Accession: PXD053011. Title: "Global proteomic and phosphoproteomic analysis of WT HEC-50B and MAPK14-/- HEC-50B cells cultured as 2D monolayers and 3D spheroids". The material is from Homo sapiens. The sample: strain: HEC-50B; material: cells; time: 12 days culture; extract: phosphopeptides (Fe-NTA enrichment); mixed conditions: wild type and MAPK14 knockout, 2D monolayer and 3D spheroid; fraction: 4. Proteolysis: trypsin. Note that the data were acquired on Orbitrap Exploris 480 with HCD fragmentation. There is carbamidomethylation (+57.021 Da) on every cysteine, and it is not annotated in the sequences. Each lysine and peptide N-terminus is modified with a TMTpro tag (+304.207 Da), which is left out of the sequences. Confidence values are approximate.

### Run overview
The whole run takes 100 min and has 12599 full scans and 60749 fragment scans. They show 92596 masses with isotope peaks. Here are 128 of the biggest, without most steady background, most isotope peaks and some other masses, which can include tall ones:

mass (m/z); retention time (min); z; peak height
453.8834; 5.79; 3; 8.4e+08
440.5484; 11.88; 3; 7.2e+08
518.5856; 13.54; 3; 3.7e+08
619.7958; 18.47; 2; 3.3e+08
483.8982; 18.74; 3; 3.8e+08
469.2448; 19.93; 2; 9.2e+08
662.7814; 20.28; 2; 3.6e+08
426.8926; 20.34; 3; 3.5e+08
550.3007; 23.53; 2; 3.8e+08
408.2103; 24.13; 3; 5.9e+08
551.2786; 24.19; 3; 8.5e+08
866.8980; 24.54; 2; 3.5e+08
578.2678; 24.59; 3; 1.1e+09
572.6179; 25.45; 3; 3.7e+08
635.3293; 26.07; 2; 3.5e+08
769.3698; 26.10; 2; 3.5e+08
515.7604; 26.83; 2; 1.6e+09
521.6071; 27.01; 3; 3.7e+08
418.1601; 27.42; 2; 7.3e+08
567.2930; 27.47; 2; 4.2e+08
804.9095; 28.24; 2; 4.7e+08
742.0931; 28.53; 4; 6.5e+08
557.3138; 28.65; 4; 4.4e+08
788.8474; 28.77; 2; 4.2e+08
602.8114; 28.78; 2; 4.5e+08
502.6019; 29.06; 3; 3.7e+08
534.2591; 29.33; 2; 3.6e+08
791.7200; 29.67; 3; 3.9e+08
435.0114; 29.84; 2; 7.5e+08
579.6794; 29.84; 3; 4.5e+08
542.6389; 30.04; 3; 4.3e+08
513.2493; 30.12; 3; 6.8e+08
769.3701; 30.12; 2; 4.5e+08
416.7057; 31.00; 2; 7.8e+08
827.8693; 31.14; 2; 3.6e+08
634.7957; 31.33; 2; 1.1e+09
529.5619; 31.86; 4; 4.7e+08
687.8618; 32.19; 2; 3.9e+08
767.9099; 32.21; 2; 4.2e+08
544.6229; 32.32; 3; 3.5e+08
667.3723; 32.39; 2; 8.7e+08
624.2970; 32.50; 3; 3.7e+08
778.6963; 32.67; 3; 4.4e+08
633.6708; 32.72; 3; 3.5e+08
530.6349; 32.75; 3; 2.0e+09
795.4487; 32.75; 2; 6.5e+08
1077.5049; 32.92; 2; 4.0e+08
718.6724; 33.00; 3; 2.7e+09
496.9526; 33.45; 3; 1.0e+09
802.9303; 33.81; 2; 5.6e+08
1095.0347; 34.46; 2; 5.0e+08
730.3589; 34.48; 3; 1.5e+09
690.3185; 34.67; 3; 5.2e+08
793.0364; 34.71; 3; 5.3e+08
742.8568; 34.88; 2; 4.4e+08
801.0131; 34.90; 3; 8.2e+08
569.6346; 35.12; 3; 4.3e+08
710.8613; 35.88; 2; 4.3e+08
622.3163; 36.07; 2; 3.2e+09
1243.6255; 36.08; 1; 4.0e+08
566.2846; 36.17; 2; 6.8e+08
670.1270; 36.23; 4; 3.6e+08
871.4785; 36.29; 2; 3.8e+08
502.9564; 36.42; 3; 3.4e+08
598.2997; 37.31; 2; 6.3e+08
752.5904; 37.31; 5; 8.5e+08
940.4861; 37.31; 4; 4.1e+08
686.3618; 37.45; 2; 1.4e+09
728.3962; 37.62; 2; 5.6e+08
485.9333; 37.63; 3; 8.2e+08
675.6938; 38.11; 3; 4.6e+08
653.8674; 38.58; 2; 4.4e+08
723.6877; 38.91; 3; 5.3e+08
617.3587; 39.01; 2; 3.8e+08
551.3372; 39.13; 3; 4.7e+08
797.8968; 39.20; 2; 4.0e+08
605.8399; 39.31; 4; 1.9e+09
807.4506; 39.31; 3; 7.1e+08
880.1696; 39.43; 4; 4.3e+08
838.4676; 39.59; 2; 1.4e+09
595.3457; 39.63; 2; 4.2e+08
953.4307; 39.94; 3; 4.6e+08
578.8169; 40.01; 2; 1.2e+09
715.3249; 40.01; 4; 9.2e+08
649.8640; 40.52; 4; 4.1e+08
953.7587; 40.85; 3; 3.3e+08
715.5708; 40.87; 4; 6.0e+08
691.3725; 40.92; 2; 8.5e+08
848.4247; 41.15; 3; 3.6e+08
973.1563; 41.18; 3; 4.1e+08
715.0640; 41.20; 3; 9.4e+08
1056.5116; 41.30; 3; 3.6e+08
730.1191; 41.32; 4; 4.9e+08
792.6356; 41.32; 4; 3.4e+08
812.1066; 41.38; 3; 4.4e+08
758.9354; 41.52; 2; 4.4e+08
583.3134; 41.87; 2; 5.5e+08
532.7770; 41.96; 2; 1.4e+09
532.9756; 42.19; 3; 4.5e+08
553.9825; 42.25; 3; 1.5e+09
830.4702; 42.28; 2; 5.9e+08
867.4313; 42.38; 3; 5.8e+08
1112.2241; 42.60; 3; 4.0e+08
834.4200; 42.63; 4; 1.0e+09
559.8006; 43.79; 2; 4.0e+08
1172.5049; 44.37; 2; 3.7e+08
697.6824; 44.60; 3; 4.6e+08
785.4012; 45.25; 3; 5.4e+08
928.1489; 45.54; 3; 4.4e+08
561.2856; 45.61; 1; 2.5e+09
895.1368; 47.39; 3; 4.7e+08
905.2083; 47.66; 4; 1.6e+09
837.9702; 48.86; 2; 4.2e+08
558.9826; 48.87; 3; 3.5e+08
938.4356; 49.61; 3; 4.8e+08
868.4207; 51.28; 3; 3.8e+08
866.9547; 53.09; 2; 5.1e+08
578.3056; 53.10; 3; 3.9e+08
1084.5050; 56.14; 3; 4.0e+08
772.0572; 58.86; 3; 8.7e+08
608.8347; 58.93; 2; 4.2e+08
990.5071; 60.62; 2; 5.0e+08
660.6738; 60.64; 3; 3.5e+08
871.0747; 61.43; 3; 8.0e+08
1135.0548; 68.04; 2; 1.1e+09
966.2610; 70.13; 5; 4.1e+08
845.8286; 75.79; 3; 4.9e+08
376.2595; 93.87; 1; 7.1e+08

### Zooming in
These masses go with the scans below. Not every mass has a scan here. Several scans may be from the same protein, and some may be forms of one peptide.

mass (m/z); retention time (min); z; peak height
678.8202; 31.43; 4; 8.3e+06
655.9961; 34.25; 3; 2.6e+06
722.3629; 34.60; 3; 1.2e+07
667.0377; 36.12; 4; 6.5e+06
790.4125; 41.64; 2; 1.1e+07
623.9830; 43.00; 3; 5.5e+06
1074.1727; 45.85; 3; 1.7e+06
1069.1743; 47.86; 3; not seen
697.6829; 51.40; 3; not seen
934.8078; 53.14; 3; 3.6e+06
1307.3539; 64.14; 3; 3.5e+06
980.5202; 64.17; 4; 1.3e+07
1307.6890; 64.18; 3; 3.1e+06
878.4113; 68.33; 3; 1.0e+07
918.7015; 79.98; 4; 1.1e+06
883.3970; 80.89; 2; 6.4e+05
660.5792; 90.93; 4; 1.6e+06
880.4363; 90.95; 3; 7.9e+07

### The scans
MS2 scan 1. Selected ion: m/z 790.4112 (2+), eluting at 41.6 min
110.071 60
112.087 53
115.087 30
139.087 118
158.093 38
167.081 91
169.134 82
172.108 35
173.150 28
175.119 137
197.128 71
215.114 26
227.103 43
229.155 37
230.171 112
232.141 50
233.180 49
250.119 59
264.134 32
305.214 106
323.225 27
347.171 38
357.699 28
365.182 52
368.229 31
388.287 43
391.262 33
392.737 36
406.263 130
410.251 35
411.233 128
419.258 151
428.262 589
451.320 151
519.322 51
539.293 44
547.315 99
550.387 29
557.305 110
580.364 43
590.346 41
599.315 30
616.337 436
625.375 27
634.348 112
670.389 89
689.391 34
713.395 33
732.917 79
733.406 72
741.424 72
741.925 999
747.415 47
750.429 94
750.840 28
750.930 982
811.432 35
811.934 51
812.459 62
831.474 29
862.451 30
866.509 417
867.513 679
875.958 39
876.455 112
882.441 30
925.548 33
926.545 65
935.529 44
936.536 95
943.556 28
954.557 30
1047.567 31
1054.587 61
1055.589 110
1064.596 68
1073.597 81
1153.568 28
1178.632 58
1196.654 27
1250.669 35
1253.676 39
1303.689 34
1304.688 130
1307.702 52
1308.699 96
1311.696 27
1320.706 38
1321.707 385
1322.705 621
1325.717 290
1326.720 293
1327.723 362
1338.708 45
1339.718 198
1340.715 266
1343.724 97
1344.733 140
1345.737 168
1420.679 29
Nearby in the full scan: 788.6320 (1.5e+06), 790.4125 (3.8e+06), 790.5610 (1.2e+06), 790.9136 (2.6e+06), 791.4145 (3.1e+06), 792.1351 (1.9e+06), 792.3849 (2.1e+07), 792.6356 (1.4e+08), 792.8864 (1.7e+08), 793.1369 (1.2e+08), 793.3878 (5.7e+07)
Call: NQS[+79.9663]PVLEPVGR
How sure: confident, 99%
From: Ribosomal protein S6 kinase alpha-3 (RPS6KA3, P51812)
Assignments: imm. R-NH3 112.09 | y(1)-NH3 158.09 | y(1) 175.12 | y(2)-NH3 215.11 | y(2) 232.14 | whole tag 305.21 | a(1) 391.26 | y(4)-H2O 410.25 | y(4)-NH3 411.23 | b(1) 419.26 | y(4) 428.26 | a(2) 519.32 | y(5)-H2O 539.29 | b(2) 547.32 | y(5) 557.31 | b(3)-H3PO4 616.34 | y(6) 670.39 | b(4)-H3PO4 713.40 | prec-H3PO4++ 741.42 | b(5)-H3PO4 812.46 | y(8) 866.51 | b(6)-H3PO4 925.55 | y(9)-H3PO4 935.53 | b(7)-H3PO4 1054.59

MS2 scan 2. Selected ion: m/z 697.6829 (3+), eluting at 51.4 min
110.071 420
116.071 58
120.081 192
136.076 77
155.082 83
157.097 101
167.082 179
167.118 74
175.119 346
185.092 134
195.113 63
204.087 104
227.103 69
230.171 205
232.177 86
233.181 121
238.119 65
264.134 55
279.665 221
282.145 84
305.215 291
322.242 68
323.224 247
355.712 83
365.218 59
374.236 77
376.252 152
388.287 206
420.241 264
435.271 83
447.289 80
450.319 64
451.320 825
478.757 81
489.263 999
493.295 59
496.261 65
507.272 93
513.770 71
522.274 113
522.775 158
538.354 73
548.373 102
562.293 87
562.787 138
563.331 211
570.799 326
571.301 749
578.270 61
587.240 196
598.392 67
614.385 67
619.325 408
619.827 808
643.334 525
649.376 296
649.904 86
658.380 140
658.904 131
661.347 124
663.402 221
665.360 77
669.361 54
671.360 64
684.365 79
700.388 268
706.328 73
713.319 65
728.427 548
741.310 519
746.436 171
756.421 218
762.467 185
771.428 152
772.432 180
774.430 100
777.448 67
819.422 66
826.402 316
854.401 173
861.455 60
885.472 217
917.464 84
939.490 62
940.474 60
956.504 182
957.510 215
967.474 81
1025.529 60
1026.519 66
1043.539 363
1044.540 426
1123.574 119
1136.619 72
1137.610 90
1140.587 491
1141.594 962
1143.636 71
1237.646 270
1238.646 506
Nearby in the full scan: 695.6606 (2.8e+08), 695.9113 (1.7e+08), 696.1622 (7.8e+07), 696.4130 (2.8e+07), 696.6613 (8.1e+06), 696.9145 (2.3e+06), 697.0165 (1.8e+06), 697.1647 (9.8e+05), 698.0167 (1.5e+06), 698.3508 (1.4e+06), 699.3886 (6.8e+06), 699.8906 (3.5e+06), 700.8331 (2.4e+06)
Call: DS[+79.9663]PGIPPSANAHQLFR
How sure: confident, 99%
From: Ribosomal protein S6 kinase alpha-3 (RPS6KA3, P51812)
Assignments: imm. H 110.07 | imm. F 120.08 | y(1) 175.12 | internal PPS-H2O 264.13 | internal PPS 282.15 | whole tag 305.22 | internal PGIP 365.22 | b(1) 420.24 | y(3) 435.27 | y(8)++ 478.76 | b(2)-H3PO4 489.26 | y(9)++ 522.27 | y(4) 563.33 | y(10)++ 570.80 | internal PSANAH 578.27 | b(2) 587.24 | y(11)++ 619.33 | b(4)-H3PO4 643.33 | y(5) 700.39 | a(4) 713.32 | b(4) 741.31 | b(5)-H3PO4 756.42 | y(6) 771.43 | a(5) 826.40 | b(5) 854.40 | y(7) 885.47 | y(8) 956.50 | y(8) isotope 957.51 | y(9)-H2O 1025.53 | y(9)-NH3 1026.52 | y(9) 1043.54 | y(9) isotope 1044.54 | y(10)-NH3 1123.57 | y(10) 1140.59 | y(11) 1237.65

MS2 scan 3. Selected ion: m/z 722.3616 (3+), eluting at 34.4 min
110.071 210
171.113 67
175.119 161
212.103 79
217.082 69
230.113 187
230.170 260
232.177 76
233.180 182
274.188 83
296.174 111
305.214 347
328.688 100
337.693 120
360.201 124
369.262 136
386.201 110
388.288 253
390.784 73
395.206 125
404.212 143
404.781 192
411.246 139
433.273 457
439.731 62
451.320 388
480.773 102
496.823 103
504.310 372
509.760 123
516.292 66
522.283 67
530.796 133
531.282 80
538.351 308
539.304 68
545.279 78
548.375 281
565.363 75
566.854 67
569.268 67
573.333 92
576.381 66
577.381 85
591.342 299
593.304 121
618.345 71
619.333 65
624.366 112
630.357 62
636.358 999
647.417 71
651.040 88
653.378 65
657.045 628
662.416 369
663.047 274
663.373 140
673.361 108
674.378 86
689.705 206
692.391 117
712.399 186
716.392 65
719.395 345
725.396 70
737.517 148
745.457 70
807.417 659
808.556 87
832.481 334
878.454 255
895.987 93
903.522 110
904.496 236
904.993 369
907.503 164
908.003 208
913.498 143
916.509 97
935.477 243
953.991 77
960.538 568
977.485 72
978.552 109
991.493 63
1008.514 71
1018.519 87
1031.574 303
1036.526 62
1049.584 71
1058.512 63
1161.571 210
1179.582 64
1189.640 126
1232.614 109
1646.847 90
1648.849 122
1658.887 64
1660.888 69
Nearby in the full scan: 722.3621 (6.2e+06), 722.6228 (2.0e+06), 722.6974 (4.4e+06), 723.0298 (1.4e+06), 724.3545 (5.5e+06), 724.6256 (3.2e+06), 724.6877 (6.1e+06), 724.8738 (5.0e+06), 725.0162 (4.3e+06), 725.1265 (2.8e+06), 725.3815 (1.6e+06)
Call: QASTDAGTAGALT[+79.9663]PQHVR
How sure: confident, 99%
From: Transcriptional coactivator YAP1 (YAP1, P46937)
Assignments: imm. H 110.07 | y(1) 175.12 | internal AGT-H2O 212.10 | internal TD 217.08 | internal AGT 230.11 | y(2) 274.19 | whole tag 305.21 | y(6)-H3PO4++ 360.20 | y(3) 411.25 | b(1) 433.27 | y(9)-H3PO4++ 480.77 | b(2) 504.31 | y(10)-H3PO4++ 516.29 | y(4)-NH3 522.28 | y(4) 539.30 | b(3)-H2O 573.33 | b(3) 591.34 | y(5)-NH3 619.33 | y(5) 636.36 | b(4)-H2O 674.38 | prec-H3PO4+++ 689.71 | b(4) 692.39 | y(6)-H3PO4 719.40 | b(5) 807.42 | y(7)-H3PO4 832.48 | b(6) 878.45 | y(8)-H3PO4 903.52 | b(7) 935.48 | y(9)-H3PO4 960.54 | b(8)-H2O 1018.52 | y(10)-H3PO4 1031.57 | b(8) 1036.53 | y(9) 1058.51 | y(12)-H3PO4 1189.64

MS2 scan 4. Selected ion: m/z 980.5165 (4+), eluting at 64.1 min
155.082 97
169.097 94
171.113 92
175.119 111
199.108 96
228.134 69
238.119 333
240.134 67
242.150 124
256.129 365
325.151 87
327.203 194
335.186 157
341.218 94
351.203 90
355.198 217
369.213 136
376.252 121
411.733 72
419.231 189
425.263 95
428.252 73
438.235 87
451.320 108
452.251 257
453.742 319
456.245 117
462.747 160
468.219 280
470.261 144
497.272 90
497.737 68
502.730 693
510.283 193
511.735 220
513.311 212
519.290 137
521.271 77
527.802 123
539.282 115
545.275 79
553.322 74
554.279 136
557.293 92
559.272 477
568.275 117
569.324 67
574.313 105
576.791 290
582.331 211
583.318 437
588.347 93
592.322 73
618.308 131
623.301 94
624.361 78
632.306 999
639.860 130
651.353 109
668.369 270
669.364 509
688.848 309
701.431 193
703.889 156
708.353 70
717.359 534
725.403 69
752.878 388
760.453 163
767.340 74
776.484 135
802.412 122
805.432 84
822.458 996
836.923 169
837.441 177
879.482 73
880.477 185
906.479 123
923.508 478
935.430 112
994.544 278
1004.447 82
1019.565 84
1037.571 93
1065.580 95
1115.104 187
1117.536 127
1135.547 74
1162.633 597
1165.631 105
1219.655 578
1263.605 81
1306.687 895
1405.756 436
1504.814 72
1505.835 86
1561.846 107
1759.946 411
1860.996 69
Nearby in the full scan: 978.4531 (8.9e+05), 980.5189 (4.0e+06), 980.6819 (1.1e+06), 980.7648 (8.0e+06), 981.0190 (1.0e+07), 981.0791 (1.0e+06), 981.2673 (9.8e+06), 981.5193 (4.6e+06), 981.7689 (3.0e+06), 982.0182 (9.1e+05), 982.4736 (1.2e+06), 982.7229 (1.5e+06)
Call: AHS[+79.9663]SPASLQLGAVSPGTLTPTGVVSGPAATPTAQHLR
How sure: tentative, 55%
Other possibilities: AHSS[+79.9663]PASLQLGAVSPGTLTPTGVVSGPAATPTAQHLR (tentative, 45%)
From: Transcriptional coactivator YAP1 (YAP1, P46937)
Assignments for the leading candidate: internal PG 155.08 | internal PA 169.10 | internal LG 171.11 | y(1) 175.12 | internal TP 199.11 | internal GAV 228.13 | internal SPA-H2O 238.12 | internal PAA 240.13 | internal LQ 242.15 | internal SPA 256.13 | b(4)-H3PO4++ 335.19 | internal LGAV 341.22 | internal AVSP 355.20 | internal PASL 369.21 | b(1) 376.25 | y(7)++ 411.73 | b(6)-H3PO4++ 419.23 | y(3) 425.26 | internal PAATP 438.24 | y(8)-NH3++ 453.74 | b(7)-H3PO4++ 462.75 | b(6)++ 468.22 | internal PGTLT 470.26 | internal PASLQ 497.27 | b(7)-H2O++ 502.73 | b(7)++ 511.74 | b(2) 513.31 | b(8)-H3PO4++ 519.29 | internal PAATPT 539.28 | y(4) 553.32 | b(8)-H2O++ 559.27 | b(8)++ 568.28 | b(3)-H3PO4 582.33 | b(9)-H3PO4++ 583.32 | b(9)-H2O++ 623.30 | y(5) 624.36 | b(9)++ 632.31 | b(10)-H3PO4++ 639.86 | b(11)-H3PO4++ 668.37 | b(4)-H3PO4 669.36 | b(10)++ 688.85 | b(12)-H3PO4++ 703.89 | b(11)-H2O++ 708.35 | b(11)++ 717.36 | y(6) 725.40 | b(12)++ 752.88 | b(4) 767.34 | b(13)++ 802.41 | y(7)-NH3 805.43 | y(7) 822.46 | b(14)-H2O++ 836.92 | y(18)++ 880.48 | y(8)-NH3 906.48 | y(8) 923.51 | b(6) 935.43 | y(9) 994.54 | b(7)-H2O 1004.45 | b(8)-H3PO4 1037.57 | y(10) 1065.58 | y(23)++ 1115.10 | b(8)-H2O 1117.54 | b(8) 1135.55 | y(11) 1162.63 | b(9)-H3PO4 1165.63 | y(12) 1219.66 | b(9) 1263.61 | y(13) 1306.69 | y(14) 1405.76 | y(15) 1504.81 | b(13)-H3PO4 1505.84 | y(16) 1561.85 | y(18) 1759.95 | y(19) 1861.00

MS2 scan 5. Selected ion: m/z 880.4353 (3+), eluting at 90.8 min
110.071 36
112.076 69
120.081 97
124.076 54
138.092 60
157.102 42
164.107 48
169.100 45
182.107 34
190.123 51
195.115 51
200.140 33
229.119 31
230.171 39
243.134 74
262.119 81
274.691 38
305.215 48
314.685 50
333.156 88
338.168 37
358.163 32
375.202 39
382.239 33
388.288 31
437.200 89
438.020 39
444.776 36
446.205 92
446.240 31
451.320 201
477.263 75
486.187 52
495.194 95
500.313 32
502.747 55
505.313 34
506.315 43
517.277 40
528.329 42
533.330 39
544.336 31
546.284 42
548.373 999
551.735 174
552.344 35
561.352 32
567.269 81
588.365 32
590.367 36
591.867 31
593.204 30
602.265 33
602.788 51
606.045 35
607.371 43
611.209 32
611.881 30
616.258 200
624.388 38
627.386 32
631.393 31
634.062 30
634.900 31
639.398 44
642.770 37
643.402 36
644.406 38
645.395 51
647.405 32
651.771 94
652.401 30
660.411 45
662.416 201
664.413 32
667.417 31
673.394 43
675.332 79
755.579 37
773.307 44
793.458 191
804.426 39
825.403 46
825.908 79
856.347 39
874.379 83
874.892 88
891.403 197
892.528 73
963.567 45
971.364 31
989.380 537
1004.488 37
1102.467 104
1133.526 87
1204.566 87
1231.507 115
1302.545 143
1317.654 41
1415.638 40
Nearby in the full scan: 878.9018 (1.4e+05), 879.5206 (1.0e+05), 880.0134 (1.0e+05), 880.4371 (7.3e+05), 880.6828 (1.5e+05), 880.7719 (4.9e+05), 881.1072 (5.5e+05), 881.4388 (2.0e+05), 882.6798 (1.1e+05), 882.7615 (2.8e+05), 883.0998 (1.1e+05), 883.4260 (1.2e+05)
Call: GDS[+79.9663]ETDLEALFNAVMNPK
How sure: confident, 99%
From: Transcriptional coactivator YAP1 (YAP1, P46937)
Assignments: imm. F 120.08 | internal DL 229.12 | internal LE 243.13 | internal FN 262.12 | y(2)++ 274.69 | whole tag 305.22 | internal FNA 333.16 | internal DLE 358.16 | internal LFN 375.20 | internal ALFN 446.24 | y(1) 451.32 | b(2) 477.26 | b(3)-H3PO4 546.28 | y(2) 548.37 | y(3)-H2O 644.41 | y(3)-NH3 645.40 | y(3) 662.42 | b(4)-H3PO4 675.33 | b(4) 773.31 | y(4) 793.46 | b(5)-H2O 856.35 | b(6)-H3PO4 891.40 | y(5) 892.53 | y(6) 963.57 | b(6)-H2O 971.36 | b(6) 989.38 | b(7)-H3PO4 1004.49 | b(7) 1102.47 | b(8)-H3PO4 1133.53 | b(9)-H3PO4 1204.57 | b(8) 1231.51 | b(9) 1302.55 | b(10)-H3PO4 1317.65 | b(10) 1415.64

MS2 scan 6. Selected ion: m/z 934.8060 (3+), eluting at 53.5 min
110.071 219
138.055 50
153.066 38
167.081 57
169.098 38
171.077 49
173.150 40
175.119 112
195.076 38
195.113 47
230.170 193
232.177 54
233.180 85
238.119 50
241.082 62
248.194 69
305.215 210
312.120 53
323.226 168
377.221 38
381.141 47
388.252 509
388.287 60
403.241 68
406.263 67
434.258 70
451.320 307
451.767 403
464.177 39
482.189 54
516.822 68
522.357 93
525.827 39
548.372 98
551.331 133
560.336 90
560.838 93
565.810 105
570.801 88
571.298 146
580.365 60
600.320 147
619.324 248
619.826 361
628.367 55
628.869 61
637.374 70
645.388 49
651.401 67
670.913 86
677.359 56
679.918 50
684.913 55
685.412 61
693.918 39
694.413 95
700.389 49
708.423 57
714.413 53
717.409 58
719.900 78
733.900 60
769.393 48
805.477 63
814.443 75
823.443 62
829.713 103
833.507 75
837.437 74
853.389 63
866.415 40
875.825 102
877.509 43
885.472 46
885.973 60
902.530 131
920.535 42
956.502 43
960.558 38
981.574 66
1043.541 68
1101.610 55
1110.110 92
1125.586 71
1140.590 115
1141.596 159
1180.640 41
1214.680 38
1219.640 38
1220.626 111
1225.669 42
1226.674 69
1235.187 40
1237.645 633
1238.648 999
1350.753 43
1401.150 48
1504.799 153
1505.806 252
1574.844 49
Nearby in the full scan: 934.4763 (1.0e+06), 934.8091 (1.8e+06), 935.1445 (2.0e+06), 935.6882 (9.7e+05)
Call: T[+79.9663]PKDS[+79.9663]PGIPPSANAHQLFR as its M+1 isotope
How sure: confident, 99%
From: Ribosomal protein S6 kinase alpha-3 (RPS6KA3, P51812)
Assignments: imm. H 110.07 | y(1) 175.12 | whole tag 305.22 | b(4)-H3PO4++ 516.82 | b(4)++ 565.81 | y(10)++ 570.80 | y(10)++ isotope 571.30 | b(5)-H3PO4++ 600.32 | y(11)++ 619.32 | y(11)++ isotope 619.83 | internal PKD 645.39 | b(7)-H3PO4++ 677.36 | y(5) 700.39 | b(8)-H3PO4++ 733.90 | y(7) 885.47 | y(8) 956.50 | y(9) 1043.54 | y(10) 1140.59 | y(10) isotope 1141.60 | y(11)-H2O 1219.64 | y(11)-NH3 1220.63 | y(11) 1237.65 | y(11) isotope 1238.65 | y(14) 1504.80 | y(14) isotope 1505.81

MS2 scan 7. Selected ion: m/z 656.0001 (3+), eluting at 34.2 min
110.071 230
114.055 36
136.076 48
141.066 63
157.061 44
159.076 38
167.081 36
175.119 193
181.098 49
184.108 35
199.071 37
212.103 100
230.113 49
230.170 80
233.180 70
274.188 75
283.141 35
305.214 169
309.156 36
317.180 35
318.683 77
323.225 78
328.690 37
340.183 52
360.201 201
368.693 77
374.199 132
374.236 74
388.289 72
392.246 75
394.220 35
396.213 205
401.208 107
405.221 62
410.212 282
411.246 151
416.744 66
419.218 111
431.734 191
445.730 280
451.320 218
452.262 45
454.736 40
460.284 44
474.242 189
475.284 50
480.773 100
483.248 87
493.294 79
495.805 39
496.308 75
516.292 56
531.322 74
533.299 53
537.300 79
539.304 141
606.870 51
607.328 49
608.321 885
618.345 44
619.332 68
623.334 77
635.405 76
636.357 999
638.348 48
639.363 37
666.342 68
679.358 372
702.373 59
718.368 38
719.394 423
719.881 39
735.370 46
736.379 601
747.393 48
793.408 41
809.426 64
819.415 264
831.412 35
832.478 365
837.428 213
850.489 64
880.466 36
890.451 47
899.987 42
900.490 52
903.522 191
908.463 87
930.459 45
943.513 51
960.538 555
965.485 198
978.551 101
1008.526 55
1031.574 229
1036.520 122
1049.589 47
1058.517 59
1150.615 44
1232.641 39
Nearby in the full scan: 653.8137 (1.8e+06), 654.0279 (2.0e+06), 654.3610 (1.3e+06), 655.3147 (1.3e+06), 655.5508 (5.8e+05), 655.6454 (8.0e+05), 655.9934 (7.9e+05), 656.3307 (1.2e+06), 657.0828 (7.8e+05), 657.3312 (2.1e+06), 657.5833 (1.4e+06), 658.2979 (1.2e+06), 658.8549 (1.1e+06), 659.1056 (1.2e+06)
Relative to scan 3, the neutral mass is about 199.08 Da lighter. Shared peaks include that scan's y(1), y(2), y(3), y(4), y(5) and y(9). Shifted by that mass: scan 3's b(4) to 493.29 (b(2) here), b(5) to 608.32 (b(3) here), b(6) to 679.36 (b(4) here), b(7) to 736.38 (b(5) here), b(8) to 837.43 (b(6) here).
Call: STDAGTAGALT[+79.9663]PQHVR
How sure: fairly confident, 90%
From: Transcriptional coactivator YAP1 (YAP1, P46937)
Assignments: imm. H 110.07 | internal GT-H2O 141.07 | internal GT 159.08 | y(1) 175.12 | internal AGT-H2O 212.10 | internal AGT 230.11 | y(2) 274.19 | whole tag 305.21 | y(5)++ 318.68 | y(6)-H3PO4++ 360.20 | b(1) 392.25 | y(3)-NH3 394.22 | y(3) 411.25 | y(7)-H3PO4++ 416.74 | y(8)-H3PO4++ 452.26 | b(2)-H2O 475.28 | y(9)-H3PO4++ 480.77 | b(2) 493.29 | y(10)-H3PO4++ 516.29 | y(4) 539.30 | b(3) 608.32 | y(5)-NH3 619.33 | prec-H3PO4+++ 623.33 | y(5) 636.36 | b(4) 679.36 | b(5)-H2O 718.37 | y(6)-H3PO4 719.39 | b(5) 736.38 | b(6)-H2O 819.42 | y(7)-H3PO4 832.48 | b(6) 837.43 | a(7) 880.47 | b(7)-H2O 890.45 | y(8)-H3PO4 903.52 | b(7) 908.46 | y(7) 930.46 | y(9)-H3PO4 960.54 | b(8) 965.49 | a(9) 1008.53 | y(10)-H3PO4 1031.57 | b(9) 1036.52 | y(9) 1058.52 | b(11)-H3PO4 1232.64

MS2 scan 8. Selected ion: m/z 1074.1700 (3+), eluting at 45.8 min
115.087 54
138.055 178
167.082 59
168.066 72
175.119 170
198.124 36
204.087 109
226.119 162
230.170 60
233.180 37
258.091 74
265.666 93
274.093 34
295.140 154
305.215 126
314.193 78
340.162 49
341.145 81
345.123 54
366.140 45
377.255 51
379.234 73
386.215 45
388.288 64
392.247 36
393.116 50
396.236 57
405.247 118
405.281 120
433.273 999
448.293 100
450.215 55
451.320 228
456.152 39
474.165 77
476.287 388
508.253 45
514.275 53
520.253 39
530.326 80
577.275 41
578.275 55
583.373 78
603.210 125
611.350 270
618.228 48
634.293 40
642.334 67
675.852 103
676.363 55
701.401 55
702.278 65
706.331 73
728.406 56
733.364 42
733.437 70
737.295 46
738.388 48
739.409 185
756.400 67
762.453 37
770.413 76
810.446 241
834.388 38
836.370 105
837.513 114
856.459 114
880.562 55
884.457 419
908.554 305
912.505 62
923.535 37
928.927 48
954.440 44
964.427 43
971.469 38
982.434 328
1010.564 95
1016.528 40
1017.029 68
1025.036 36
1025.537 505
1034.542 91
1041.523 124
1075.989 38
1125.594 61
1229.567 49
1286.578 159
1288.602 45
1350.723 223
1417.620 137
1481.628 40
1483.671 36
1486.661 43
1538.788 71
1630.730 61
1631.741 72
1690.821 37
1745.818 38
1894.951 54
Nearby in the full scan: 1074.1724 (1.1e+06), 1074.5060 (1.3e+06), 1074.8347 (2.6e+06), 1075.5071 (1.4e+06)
Call: QPPPLAPQS[+79.9663]PQGGVMGGSNSNQQQQM[+15.9949]R as its M+1 isotope
How sure: leaning, 70%
Other possibilities: QPPPLAPQS[+79.9663]PQ[+0.9840]GGVMGGSNSNQQQQM[+15.9949]R (doubtful, 5%)
From: Transcriptional coactivator YAP1 (YAP1, P46937), if the peptide is right
Assignments for the leading candidate: y(1) 175.12 | whole tag 305.22 | y(3)-CH4SO 386.22 | a(1) 405.28 | b(1) 433.27 | y(3) 450.22 | y(4)-CH4SO 514.28 | b(2) 530.33 | y(4) 578.28 | y(5)-CH4SO 642.33 | y(5) 706.33 | y(6) 834.39 | b(5) 837.51 | a(6) 880.56 | b(6) 908.55 | y(8)-CH4SO 971.47 | y(11)-CH4SO 1229.57 | y(12)-CH4SO 1286.58 | y(13)-CH4SO 1417.62 | y(13) 1481.63 | y(16)-CH4SO 1630.73 | y(16)-CH4SO isotope 1631.74

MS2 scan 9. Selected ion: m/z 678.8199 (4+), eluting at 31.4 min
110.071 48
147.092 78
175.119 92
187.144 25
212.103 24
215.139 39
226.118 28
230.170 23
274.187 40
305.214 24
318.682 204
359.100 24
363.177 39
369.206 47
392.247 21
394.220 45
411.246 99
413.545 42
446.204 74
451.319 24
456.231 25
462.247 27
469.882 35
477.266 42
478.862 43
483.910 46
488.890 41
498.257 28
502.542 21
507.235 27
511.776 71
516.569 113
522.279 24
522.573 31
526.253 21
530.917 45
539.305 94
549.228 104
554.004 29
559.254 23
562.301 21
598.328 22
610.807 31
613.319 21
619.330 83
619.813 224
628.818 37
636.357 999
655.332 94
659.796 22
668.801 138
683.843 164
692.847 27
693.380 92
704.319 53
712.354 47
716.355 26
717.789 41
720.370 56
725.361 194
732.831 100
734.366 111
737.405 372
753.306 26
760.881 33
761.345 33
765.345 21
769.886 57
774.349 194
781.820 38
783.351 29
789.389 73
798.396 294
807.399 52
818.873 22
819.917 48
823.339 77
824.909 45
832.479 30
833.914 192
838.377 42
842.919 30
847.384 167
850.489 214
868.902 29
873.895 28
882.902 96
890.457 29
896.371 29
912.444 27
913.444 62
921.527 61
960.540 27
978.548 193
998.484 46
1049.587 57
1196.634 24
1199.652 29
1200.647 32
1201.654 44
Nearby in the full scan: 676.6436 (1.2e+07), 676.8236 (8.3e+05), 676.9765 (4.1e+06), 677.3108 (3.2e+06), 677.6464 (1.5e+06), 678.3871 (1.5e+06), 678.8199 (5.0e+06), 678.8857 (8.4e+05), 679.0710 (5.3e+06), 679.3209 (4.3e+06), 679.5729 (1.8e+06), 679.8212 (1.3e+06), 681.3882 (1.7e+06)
Compared with scan 3, this peptide measures about 547.19 Da heavier. Recurring here: that scan's y(1), y(2), y(3), y(4) and y(5).
Call: SHS[+79.9663]RQAS[+79.9663]TDAGTAGALTPQHVR
How sure: tentative, 50%
Other possibilities: SHS[+79.9663]RQAST[+79.9663]DAGTAGALTPQHVR (doubtful, 30%); S[+79.9663]HSRQAS[+79.9663]TDAGTAGALTPQHVR (doubtful, 10%); S[+79.9663]HSRQAST[+79.9663]DAGTAGALTPQHVR (doubtful, 5%)
From: Transcriptional coactivator YAP1 (YAP1, P46937)
Assignments for the leading candidate: imm. H 110.07 | y(1) 175.12 | internal LT-CO 187.14 | internal LT 215.14 | internal PQ 226.12 | y(2) 274.19 | whole tag 305.21 | y(5)++ 318.68 | internal PQH 363.18 | y(6)++ 369.21 | b(1) 392.25 | y(3)-NH3 394.22 | y(3) 411.25 | internal PQHV 462.25 | b(6)-H3PO4++ 477.27 | b(9)+++ 478.86 | b(10)+++ 502.54 | y(4)-NH3 522.28 | b(6)++ 526.25 | y(4) 539.31 | b(3)-H3PO4 598.33 | y(5)-NH3 619.33 | y(5) 636.36 | b(9)-H3PO4++ 668.80 | b(10)-H3PO4++ 704.32 | b(9)++ 717.79 | b(11)-H3PO4++ 732.83 | y(6) 737.41 | b(10)++ 753.31 | y(21)+++ 774.35 | b(11)++ 781.82 | b(12)-H3PO4++ 783.35 | b(13)-H3PO4++ 818.87 | b(12)-H2O++ 823.34 | y(7)-H2O 832.48 | b(14)-H3PO4++ 847.38 | y(7) 850.49 | b(15)-H3PO4++ 882.90 | b(14)++ 896.37 | y(8) 921.53 | y(9)-H2O 960.54 | y(9) 978.55 | y(10) 1049.59

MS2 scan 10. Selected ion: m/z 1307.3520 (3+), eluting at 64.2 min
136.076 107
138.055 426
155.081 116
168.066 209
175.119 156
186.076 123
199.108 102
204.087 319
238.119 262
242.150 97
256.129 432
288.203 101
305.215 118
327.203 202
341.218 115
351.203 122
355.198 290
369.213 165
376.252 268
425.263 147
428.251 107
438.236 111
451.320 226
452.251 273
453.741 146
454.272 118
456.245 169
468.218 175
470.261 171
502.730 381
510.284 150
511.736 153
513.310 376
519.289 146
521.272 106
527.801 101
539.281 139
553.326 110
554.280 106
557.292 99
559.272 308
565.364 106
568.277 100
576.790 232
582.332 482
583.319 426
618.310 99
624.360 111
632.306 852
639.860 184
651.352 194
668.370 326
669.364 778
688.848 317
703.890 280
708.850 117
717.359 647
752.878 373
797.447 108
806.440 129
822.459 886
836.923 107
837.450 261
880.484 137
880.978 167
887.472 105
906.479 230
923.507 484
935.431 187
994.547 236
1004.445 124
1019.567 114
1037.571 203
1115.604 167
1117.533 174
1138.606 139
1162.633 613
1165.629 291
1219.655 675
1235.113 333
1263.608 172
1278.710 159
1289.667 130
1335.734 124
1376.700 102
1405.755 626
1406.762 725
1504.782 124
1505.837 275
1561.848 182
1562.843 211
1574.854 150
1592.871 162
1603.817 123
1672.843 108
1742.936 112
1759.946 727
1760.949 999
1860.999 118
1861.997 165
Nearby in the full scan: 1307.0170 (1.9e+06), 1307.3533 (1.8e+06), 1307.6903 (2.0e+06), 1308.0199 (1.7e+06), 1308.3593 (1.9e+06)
Call: AHSS[+79.9663]PASLQLGAVSPGTLTPTGVVSGPAATPTAQHLR as its M+1 isotope
How sure: leaning, 65%
Other possibilities: AHS[+79.9663]SPASLQLGAVSPGTLTPTGVVSGPAATPTAQHLR as its M+1 isotope (doubtful, 30%)
From: Transcriptional coactivator YAP1 (YAP1, P46937)
Assignments for the leading candidate: internal PG 155.08 | y(1) 175.12 | internal TP 199.11 | internal PAS-H2O 238.12 | internal LQ 242.15 | internal PAS 256.13 | y(2) 288.20 | whole tag 305.22 | internal LGAV 341.22 | internal AVSP 355.20 | internal PASL 369.21 | b(1) 376.25 | y(3) 425.26 | internal PAATP 438.24 | y(8)-NH3++ 453.74 | b(6)++ 468.22 | internal PGTLT 470.26 | b(7)-H2O++ 502.73 | b(7)++ 511.74 | b(2) 513.31 | b(8)-H3PO4++ 519.29 | internal PAATPT 539.28 | y(4) 553.33 | b(8)-H2O++ 559.27 | b(8)++ 568.28 | b(3)-H2O 582.33 | b(9)-H3PO4++ 583.32 | y(5) 624.36 | b(9)++ 632.31 | b(10)-H3PO4++ 639.86 | b(11)-H3PO4++ 668.37 | b(4)-H3PO4 669.36 | b(10)++ 688.85 | b(12)-H3PO4++ 703.89 | b(11)-NH3++ 708.85 | b(11)++ 717.36 | b(12)++ 752.88 | y(7) 822.46 | b(14)-H2O++ 836.92 | b(6)-H3PO4 837.45 | y(18)++ 880.48 | y(18)++ isotope 880.98 | y(8)-NH3 906.48 | y(8) 923.51 | b(6) 935.43 | y(9) 994.55 | b(7)-H2O 1004.45 | b(8)-H3PO4 1037.57 | b(8)-H2O 1117.53 | y(11) 1162.63 | b(9)-H3PO4 1165.63 | y(12) 1219.66 | b(9) 1263.61 | b(10)-H3PO4 1278.71 | y(13)-NH3 1289.67 | b(11)-H3PO4 1335.73 | b(10) 1376.70 | y(14) 1405.76 | b(12)-H3PO4 1406.76 | b(13)-H3PO4 1505.84 | y(16) 1561.85 | y(16) isotope 1562.84 | b(14)-H3PO4 1592.87 | b(13) 1603.82 | b(14)-H2O 1672.84 | y(18) 1759.95 | y(18) isotope 1760.95 | y(19) 1861.00 | y(19) isotope 1862.00

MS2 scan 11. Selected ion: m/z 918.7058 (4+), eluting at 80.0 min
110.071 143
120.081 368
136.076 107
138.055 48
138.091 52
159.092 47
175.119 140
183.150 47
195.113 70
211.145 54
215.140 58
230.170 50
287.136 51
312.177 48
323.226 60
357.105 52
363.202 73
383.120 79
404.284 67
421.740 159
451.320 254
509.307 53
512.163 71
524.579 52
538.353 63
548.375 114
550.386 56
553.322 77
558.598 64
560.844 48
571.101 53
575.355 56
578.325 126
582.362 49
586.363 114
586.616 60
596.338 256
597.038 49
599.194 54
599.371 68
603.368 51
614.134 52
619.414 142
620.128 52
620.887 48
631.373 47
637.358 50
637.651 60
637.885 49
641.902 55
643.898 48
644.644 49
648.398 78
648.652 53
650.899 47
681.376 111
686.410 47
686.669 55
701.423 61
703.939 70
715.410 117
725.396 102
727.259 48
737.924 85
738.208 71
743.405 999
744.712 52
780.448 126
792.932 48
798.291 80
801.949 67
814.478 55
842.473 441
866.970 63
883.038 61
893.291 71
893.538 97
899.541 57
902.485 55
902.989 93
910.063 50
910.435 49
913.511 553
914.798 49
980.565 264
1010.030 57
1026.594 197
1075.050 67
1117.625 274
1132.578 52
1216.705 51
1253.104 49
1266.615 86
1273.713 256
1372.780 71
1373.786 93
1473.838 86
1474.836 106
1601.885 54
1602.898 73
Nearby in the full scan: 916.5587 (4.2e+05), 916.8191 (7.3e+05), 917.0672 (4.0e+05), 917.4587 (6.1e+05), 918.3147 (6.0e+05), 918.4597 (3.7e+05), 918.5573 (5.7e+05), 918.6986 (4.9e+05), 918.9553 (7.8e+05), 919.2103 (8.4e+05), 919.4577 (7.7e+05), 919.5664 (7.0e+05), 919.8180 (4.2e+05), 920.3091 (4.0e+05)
Call: GFSFVAITS[+79.9663]DDESQAMQTVGVHSIVQQLHR
How sure: leaning, 65%
Other possibilities: GFSFVAIT[+79.9663]SDDESQAMQTVGVHSIVQQLHR (doubtful, 25%); GFSFVAITSDDES[+79.9663]QAMQTVGVHSIVQQLHR (doubtful, 10%)
From: Ribosomal protein S6 kinase alpha-3 (RPS6KA3, P51812)
Assignments for the leading candidate: imm. H 110.07 | imm. F 120.08 | y(1) 175.12 | internal IT 215.14 | internal SQA 287.14 | y(2) 312.18 | b(2) 509.31 | y(4) 553.32 | b(3) 596.34 | y(11)++ 637.36 | y(5) 681.38 | a(4) 715.41 | b(4)-H2O 725.40 | b(4) 743.41 | y(6) 780.45 | y(14)-NH3++ 792.93 | a(5) 814.48 | b(5) 842.47 | y(15)++ 866.97 | y(7) 893.54 | y(16)++ 902.49 | y(16)++ isotope 902.99 | b(6) 913.51 | y(8) 980.57 | y(18)++ 1010.03 | b(7) 1026.59 | y(9) 1117.63 | y(10) 1216.71 | y(11) 1273.71 | y(12) 1372.78 | y(12) isotope 1373.79 | y(13) 1473.84 | y(13) isotope 1474.84 | y(14) 1601.89 | y(14) isotope 1602.90

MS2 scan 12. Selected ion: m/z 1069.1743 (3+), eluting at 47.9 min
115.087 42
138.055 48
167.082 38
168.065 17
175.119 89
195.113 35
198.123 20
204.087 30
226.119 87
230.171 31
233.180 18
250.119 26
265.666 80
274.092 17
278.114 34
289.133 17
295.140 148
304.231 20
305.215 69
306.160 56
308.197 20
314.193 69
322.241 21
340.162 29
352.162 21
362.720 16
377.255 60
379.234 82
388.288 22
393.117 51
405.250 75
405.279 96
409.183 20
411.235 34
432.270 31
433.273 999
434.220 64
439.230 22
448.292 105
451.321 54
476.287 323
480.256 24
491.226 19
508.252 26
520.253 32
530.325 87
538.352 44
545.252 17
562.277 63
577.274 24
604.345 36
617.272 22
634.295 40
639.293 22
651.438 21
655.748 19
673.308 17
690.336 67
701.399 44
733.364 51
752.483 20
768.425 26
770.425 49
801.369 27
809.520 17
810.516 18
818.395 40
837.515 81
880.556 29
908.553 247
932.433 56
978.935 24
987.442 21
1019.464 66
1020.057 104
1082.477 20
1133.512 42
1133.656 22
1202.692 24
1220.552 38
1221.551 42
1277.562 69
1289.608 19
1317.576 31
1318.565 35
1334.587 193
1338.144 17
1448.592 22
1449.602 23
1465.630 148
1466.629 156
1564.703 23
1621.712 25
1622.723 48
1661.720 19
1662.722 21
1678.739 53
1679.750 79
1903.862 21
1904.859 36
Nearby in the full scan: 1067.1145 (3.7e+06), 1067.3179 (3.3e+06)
Call: QPPPLAPQS[+79.9663]PQGGVMGGSNSNQQQQMR as its M+2 isotope
How sure: confident, 98%
From: Transcriptional coactivator YAP1 (YAP1, P46937)
Assignments: y(1) 175.12 | internal PP 195.11 | internal PQ-CO 198.12 | internal PQ 226.12 | y(2)-NH3 289.13 | whole tag 305.22 | y(2) 306.16 | internal PPL 308.20 | internal PQGG 340.16 | internal PPLA 379.23 | internal PQS[+79.9663] 393.12 | internal PPPL 405.25 | a(1) 405.28 | b(1) 433.27 | y(3) 434.22 | internal PQGGV 439.23 | internal PPPLA 476.29 | b(2) 530.33 | y(4)-NH3 545.25 | y(4) 562.28 | internal PPLAPQ 604.35 | y(11)++ 639.29 | y(5)-NH3 673.31 | y(5) 690.34 | y(6)-NH3 801.37 | a(5) 809.52 | y(6) 818.40 | b(5) 837.52 | a(6) 880.56 | b(6) 908.55 | y(7) 932.43 | y(8) 1019.46 | y(9) 1133.51 | b(8) 1133.66 | b(9)-H3PO4 1202.69 | y(10) 1220.55 | y(10) isotope 1221.55 | y(11) 1277.56 | y(12) 1334.59 | y(13)-NH3 1448.59 | y(13)-NH3 isotope 1449.60 | y(13) 1465.63 | y(13) isotope 1466.63 | y(14) 1564.70 | y(15) 1621.71 | y(15) isotope 1622.72 | y(16)-NH3 1661.72 | y(16)-NH3 isotope 1662.72 | y(16) 1678.74 | y(16) isotope 1679.75 | y(18) 1903.86 | y(18) isotope 1904.86

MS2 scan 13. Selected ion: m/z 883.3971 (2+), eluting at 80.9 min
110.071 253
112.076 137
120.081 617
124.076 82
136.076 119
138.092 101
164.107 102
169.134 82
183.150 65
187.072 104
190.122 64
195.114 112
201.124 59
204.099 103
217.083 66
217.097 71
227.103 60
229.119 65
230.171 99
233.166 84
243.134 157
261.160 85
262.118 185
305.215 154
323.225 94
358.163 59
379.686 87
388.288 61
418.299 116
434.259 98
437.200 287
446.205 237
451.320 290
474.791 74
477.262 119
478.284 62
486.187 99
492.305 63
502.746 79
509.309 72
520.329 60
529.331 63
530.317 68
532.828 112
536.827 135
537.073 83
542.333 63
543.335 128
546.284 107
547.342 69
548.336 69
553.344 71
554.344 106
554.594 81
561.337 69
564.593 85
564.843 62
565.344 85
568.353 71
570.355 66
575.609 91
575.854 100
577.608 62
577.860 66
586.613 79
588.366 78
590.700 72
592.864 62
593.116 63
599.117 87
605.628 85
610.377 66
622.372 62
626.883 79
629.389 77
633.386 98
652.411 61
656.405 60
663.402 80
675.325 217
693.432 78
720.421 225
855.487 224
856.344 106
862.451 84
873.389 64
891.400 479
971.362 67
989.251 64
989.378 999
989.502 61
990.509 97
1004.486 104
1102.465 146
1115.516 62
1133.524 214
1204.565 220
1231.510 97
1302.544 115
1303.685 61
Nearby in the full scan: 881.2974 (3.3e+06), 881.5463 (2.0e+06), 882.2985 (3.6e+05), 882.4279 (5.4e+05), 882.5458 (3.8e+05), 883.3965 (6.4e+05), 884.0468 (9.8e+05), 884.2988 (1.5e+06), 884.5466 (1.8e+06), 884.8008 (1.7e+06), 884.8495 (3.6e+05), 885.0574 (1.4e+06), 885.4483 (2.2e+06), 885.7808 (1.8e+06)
Against scan 5, this peptide measures about 873.50 Da lighter. Recurring here: scan 5's b(2), b(6), b(7), b(8) and b(9).
Call: GDS[+79.9663]ETDLEALFNA
How sure: confident, 98%
From: Transcriptional coactivator YAP1 (YAP1, P46937)
Assignments: imm. F 120.08 | y(2)-NH3 187.07 | y(2) 204.10 | whole tag 305.22 | internal DLE 358.16 | b(2) 477.26 | b(3)-H3PO4 546.28 | b(4)-H3PO4 675.33 | b(5)-H2O 856.34 | b(6)-H3PO4 891.40 | b(6)-H2O 971.36 | b(6) 989.38 | b(7)-H3PO4 1004.49 | b(7) 1102.47 | b(8)-H3PO4 1133.52 | b(9)-H3PO4 1204.57 | b(8) 1231.51 | b(9) 1302.54

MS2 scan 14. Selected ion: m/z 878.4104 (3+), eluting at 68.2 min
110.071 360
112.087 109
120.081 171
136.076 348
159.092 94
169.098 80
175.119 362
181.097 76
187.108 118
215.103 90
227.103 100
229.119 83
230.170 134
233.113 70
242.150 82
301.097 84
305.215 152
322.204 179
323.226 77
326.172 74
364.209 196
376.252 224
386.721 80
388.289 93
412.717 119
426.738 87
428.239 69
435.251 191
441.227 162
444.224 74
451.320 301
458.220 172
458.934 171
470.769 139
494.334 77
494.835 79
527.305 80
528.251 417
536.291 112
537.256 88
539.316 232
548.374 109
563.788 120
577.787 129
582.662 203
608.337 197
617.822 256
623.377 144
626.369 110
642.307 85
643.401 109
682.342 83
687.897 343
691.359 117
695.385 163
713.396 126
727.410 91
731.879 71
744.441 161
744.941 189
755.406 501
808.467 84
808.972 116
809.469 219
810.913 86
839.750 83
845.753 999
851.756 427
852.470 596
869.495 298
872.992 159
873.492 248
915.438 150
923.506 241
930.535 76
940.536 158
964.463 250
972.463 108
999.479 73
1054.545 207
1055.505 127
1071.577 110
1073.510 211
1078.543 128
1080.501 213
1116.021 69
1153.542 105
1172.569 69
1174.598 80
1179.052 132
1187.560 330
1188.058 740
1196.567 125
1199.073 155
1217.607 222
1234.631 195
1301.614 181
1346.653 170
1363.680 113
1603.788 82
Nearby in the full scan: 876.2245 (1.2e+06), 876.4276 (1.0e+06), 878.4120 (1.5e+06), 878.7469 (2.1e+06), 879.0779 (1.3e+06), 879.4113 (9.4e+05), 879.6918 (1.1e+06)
Call: AYS[+79.9663]FCGTVEYMAPEVVNRR
How sure: confident, 99%
From: Ribosomal protein S6 kinase alpha-3 (RPS6KA3, P51812) (or a close relative)
Assignments: imm. R-NH3 112.09 | imm. F 120.08 | imm. Y 136.08 | internal AP 169.10 | y(1) 175.12 | internal PE 227.10 | internal VE 229.12 | whole tag 305.22 | y(5)++ 322.20 | internal PEV 326.17 | b(1) 376.25 | y(6)++ 386.72 | y(7)-NH3++ 426.74 | y(3)-NH3 428.24 | y(7)++ 435.25 | y(8)++ 470.77 | y(4)-NH3 527.31 | y(9)++ 536.29 | b(2) 539.32 | b(3)-H3PO4 608.34 | y(10)++ 617.82 | y(5)-NH3 626.37 | y(5) 643.40 | y(11)++ 682.34 | internal PEVVNR 695.39 | y(12)++ 731.88 | b(4)-H3PO4 755.41 | y(14)++ 810.91 | prec-H3PO4+++ 845.75 | y(7)-NH3 852.47 | y(7) 869.50 | b(5)-H3PO4 915.44 | y(8)-NH3 923.51 | y(8) 940.54 | y(16)++ 964.46 | b(6)-H3PO4 972.46 | y(9)-NH3 1054.55 | y(9) 1071.58 | b(7)-H3PO4 1073.51 | y(18)-H3PO4++ 1080.50 | b(8)-H3PO4 1172.57 | y(10)-NH3 1217.61 | y(10) 1234.63 | b(9)-H3PO4 1301.61 | y(11)-NH3 1346.65 | y(11) 1363.68 | y(14)-NH3 1603.79

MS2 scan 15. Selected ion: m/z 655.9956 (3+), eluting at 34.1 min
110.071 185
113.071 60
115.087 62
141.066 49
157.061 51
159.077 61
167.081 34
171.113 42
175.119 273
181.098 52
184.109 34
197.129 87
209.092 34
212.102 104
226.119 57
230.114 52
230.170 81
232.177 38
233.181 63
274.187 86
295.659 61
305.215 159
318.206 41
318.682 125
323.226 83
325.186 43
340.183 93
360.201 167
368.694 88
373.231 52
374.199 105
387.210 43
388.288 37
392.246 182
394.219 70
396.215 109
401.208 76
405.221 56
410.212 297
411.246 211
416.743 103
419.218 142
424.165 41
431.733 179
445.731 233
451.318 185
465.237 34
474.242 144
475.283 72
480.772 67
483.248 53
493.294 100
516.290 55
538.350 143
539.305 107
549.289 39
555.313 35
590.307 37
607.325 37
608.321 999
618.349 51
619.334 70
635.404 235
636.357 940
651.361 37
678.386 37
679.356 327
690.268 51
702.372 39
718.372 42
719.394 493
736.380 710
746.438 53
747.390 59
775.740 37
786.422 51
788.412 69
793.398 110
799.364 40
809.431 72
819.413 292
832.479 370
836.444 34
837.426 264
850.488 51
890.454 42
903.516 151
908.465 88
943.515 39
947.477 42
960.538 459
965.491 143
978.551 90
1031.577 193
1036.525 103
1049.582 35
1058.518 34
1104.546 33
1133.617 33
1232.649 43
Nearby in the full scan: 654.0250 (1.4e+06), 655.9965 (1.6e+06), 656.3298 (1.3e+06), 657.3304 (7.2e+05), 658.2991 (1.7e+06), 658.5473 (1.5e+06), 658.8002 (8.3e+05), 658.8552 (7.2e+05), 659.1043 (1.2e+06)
Same precursor as scan 7 and at about the same time. The peaks in common include that scan's b(9), y(1), y(2), y(3), y(4), y(5), y(5)++ and y(9).
Call: STDAGTAGALT[+79.9663]PQHVR
How sure: confident, 99%
From: Transcriptional coactivator YAP1 (YAP1, P46937)
Assignments: imm. H 110.07 | internal GT-H2O 141.07 | internal GT 159.08 | y(1) 175.12 | internal AGT-H2O 212.10 | internal PQ 226.12 | internal AGT 230.11 | y(2) 274.19 | whole tag 305.22 | y(5)++ 318.68 | y(6)-H3PO4++ 360.20 | b(1) 392.25 | y(3)-NH3 394.22 | y(3) 411.25 | y(7)-H3PO4++ 416.74 | b(2)-H2O 475.28 | y(9)-H3PO4++ 480.77 | b(2) 493.29 | y(10)-H3PO4++ 516.29 | y(4) 539.31 | b(3)-H2O 590.31 | b(3) 608.32 | y(5)-NH3 619.33 | y(5) 636.36 | a(4) 651.36 | b(4) 679.36 | b(5)-H2O 718.37 | y(6)-H3PO4 719.39 | b(5) 736.38 | y(6)-H2O 799.36 | a(6) 809.43 | b(6)-H2O 819.41 | y(7)-H3PO4 832.48 | b(6) 837.43 | b(7)-H2O 890.45 | y(8)-H3PO4 903.52 | b(7) 908.47 | b(8)-H2O 947.48 | y(9)-H3PO4 960.54 | b(8) 965.49 | y(10)-H3PO4 1031.58 | b(9) 1036.53 | y(9) 1058.52 | b(11)-H3PO4 1232.65

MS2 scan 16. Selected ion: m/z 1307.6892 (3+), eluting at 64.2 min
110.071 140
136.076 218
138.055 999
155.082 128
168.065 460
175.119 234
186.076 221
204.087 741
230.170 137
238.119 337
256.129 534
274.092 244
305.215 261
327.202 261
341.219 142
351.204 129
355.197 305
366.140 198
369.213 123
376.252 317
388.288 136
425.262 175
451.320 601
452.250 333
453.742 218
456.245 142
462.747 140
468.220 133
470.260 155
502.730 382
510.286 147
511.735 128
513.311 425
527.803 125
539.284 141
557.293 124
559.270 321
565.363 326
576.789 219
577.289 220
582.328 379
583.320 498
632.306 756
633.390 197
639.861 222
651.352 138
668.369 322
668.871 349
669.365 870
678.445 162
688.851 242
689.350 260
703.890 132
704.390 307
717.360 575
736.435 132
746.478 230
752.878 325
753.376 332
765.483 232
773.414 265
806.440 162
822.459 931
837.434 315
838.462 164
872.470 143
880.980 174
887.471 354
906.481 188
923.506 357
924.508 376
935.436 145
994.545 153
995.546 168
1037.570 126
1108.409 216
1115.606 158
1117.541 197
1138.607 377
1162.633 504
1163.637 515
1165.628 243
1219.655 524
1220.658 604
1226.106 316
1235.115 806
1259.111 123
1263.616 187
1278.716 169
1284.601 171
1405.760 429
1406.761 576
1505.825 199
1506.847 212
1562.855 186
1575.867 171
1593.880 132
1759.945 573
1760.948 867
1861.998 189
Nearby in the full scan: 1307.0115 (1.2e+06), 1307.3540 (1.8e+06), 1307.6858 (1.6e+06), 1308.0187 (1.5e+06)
Call: AHSS[+79.9663]PASLQLGAVSPGTLTPTGVVSGPAATPTAQHLR as its M+2 isotope
How sure: leaning, 65%
Other possibilities: AHS[+79.9663]SPASLQLGAVSPGTLTPTGVVSGPAATPTAQHLR as its M+2 isotope (doubtful, 30%)
From: Transcriptional coactivator YAP1 (YAP1, P46937)
Assignments for the leading candidate: imm. H 110.07 | internal PG 155.08 | y(1) 175.12 | internal PAS-H2O 238.12 | internal PAS 256.13 | whole tag 305.22 | internal LGAV 341.22 | internal AVSP 355.20 | internal PASL 369.21 | b(1) 376.25 | y(3) 425.26 | y(8)-NH3++ 453.74 | b(7)-H3PO4++ 462.75 | b(6)++ 468.22 | internal PGTLT 470.26 | b(7)-H2O++ 502.73 | b(7)++ 511.74 | b(2) 513.31 | internal PAATPT 539.28 | b(8)-H2O++ 559.27 | b(3)-H2O 582.33 | b(9)-H3PO4++ 583.32 | b(9)++ 632.31 | b(10)-H3PO4++ 639.86 | b(11)-H3PO4++ 668.37 | b(11)-H3PO4++ isotope 668.87 | b(4)-H3PO4 669.37 | b(10)++ 688.85 | b(10)++ isotope 689.35 | b(12)-H3PO4++ 703.89 | b(12)-H3PO4++ isotope 704.39 | b(11)++ 717.36 | b(12)++ 752.88 | b(12)++ isotope 753.38 | y(7) 822.46 | y(8)-NH3 906.48 | y(8) 923.51 | b(17)-H3PO4++ 924.51 | b(6) 935.44 | y(9) 994.55 | y(9) isotope 995.55 | b(8)-H3PO4 1037.57 | b(8)-H2O 1117.54 | y(11) 1162.63 | y(11) isotope 1163.64 | b(9)-H3PO4 1165.63 | y(12) 1219.66 | y(12) isotope 1220.66 | b(9) 1263.62 | b(10)-H3PO4 1278.72 | y(14) 1405.76 | b(12)-H3PO4 1406.76 | y(18) 1759.95 | y(18) isotope 1760.95

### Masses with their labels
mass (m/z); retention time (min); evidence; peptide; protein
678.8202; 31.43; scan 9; SHS[+79.9663]RQAS[+79.9663]TDAGTAGALTPQHVR (site uncertain); YAP1
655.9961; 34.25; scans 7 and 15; STDAGTAGALT[+79.9663]PQHVR; YAP1
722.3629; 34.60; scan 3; QASTDAGTAGALT[+79.9663]PQHVR; YAP1
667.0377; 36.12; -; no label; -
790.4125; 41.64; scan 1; NQS[+79.9663]PVLEPVGR; RPS6KA3
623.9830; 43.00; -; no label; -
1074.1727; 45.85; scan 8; QPPPLAPQS[+79.9663]PQGGVMGGSNSNQQQQM[+15.9949]R as its M+1 isotope (uncertain); YAP1, if the peptide is right
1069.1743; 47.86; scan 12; QPPPLAPQS[+79.9663]PQGGVMGGSNSNQQQQMR as its M+2 isotope; YAP1
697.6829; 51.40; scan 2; DS[+79.9663]PGIPPSANAHQLFR; RPS6KA3
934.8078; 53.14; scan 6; T[+79.9663]PKDS[+79.9663]PGIPPSANAHQLFR as its M+1 isotope; RPS6KA3
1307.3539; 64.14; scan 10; AHSS[+79.9663]PASLQLGAVSPGTLTPTGVVSGPAATPTAQHLR as its M+1 isotope (site uncertain); YAP1
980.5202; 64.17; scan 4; AHS[+79.9663]SPASLQLGAVSPGTLTPTGVVSGPAATPTAQHLR (site uncertain); YAP1
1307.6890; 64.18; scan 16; AHSS[+79.9663]PASLQLGAVSPGTLTPTGVVSGPAATPTAQHLR as its M+2 isotope (site uncertain); YAP1
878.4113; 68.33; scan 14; AYS[+79.9663]FCGTVEYMAPEVVNRR; RPS6KA3 (or a close relative)
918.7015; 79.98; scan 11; GFSFVAITS[+79.9663]DDESQAMQTVGVHSIVQQLHR (site uncertain); RPS6KA3
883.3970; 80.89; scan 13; GDS[+79.9663]ETDLEALFNA; YAP1
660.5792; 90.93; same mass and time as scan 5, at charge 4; GDS[+79.9663]ETDLEALFNAVMNPK; YAP1
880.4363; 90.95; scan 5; GDS[+79.9663]ETDLEALFNAVMNPK; YAP1

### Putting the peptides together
- Scans 1, 2, 6, 11 and 14: 5 peptides of Ribosomal protein S6 kinase alpha-3 (RPS6KA3, P51812). These scans cover residues 225-243, 365-413 and 713-723 of its 740 residues. 1 of the peptides could also come from a close relative.
- Scans 3, 4, 5, 7, 9, 10, 12, 13, 15 and 16: 7 peptides of Transcriptional coactivator YAP1 (YAP1, P46937). These scans cover residues 59-76, 103-161 and 281-307 of its 504 residues. Scan 8 may belong here too.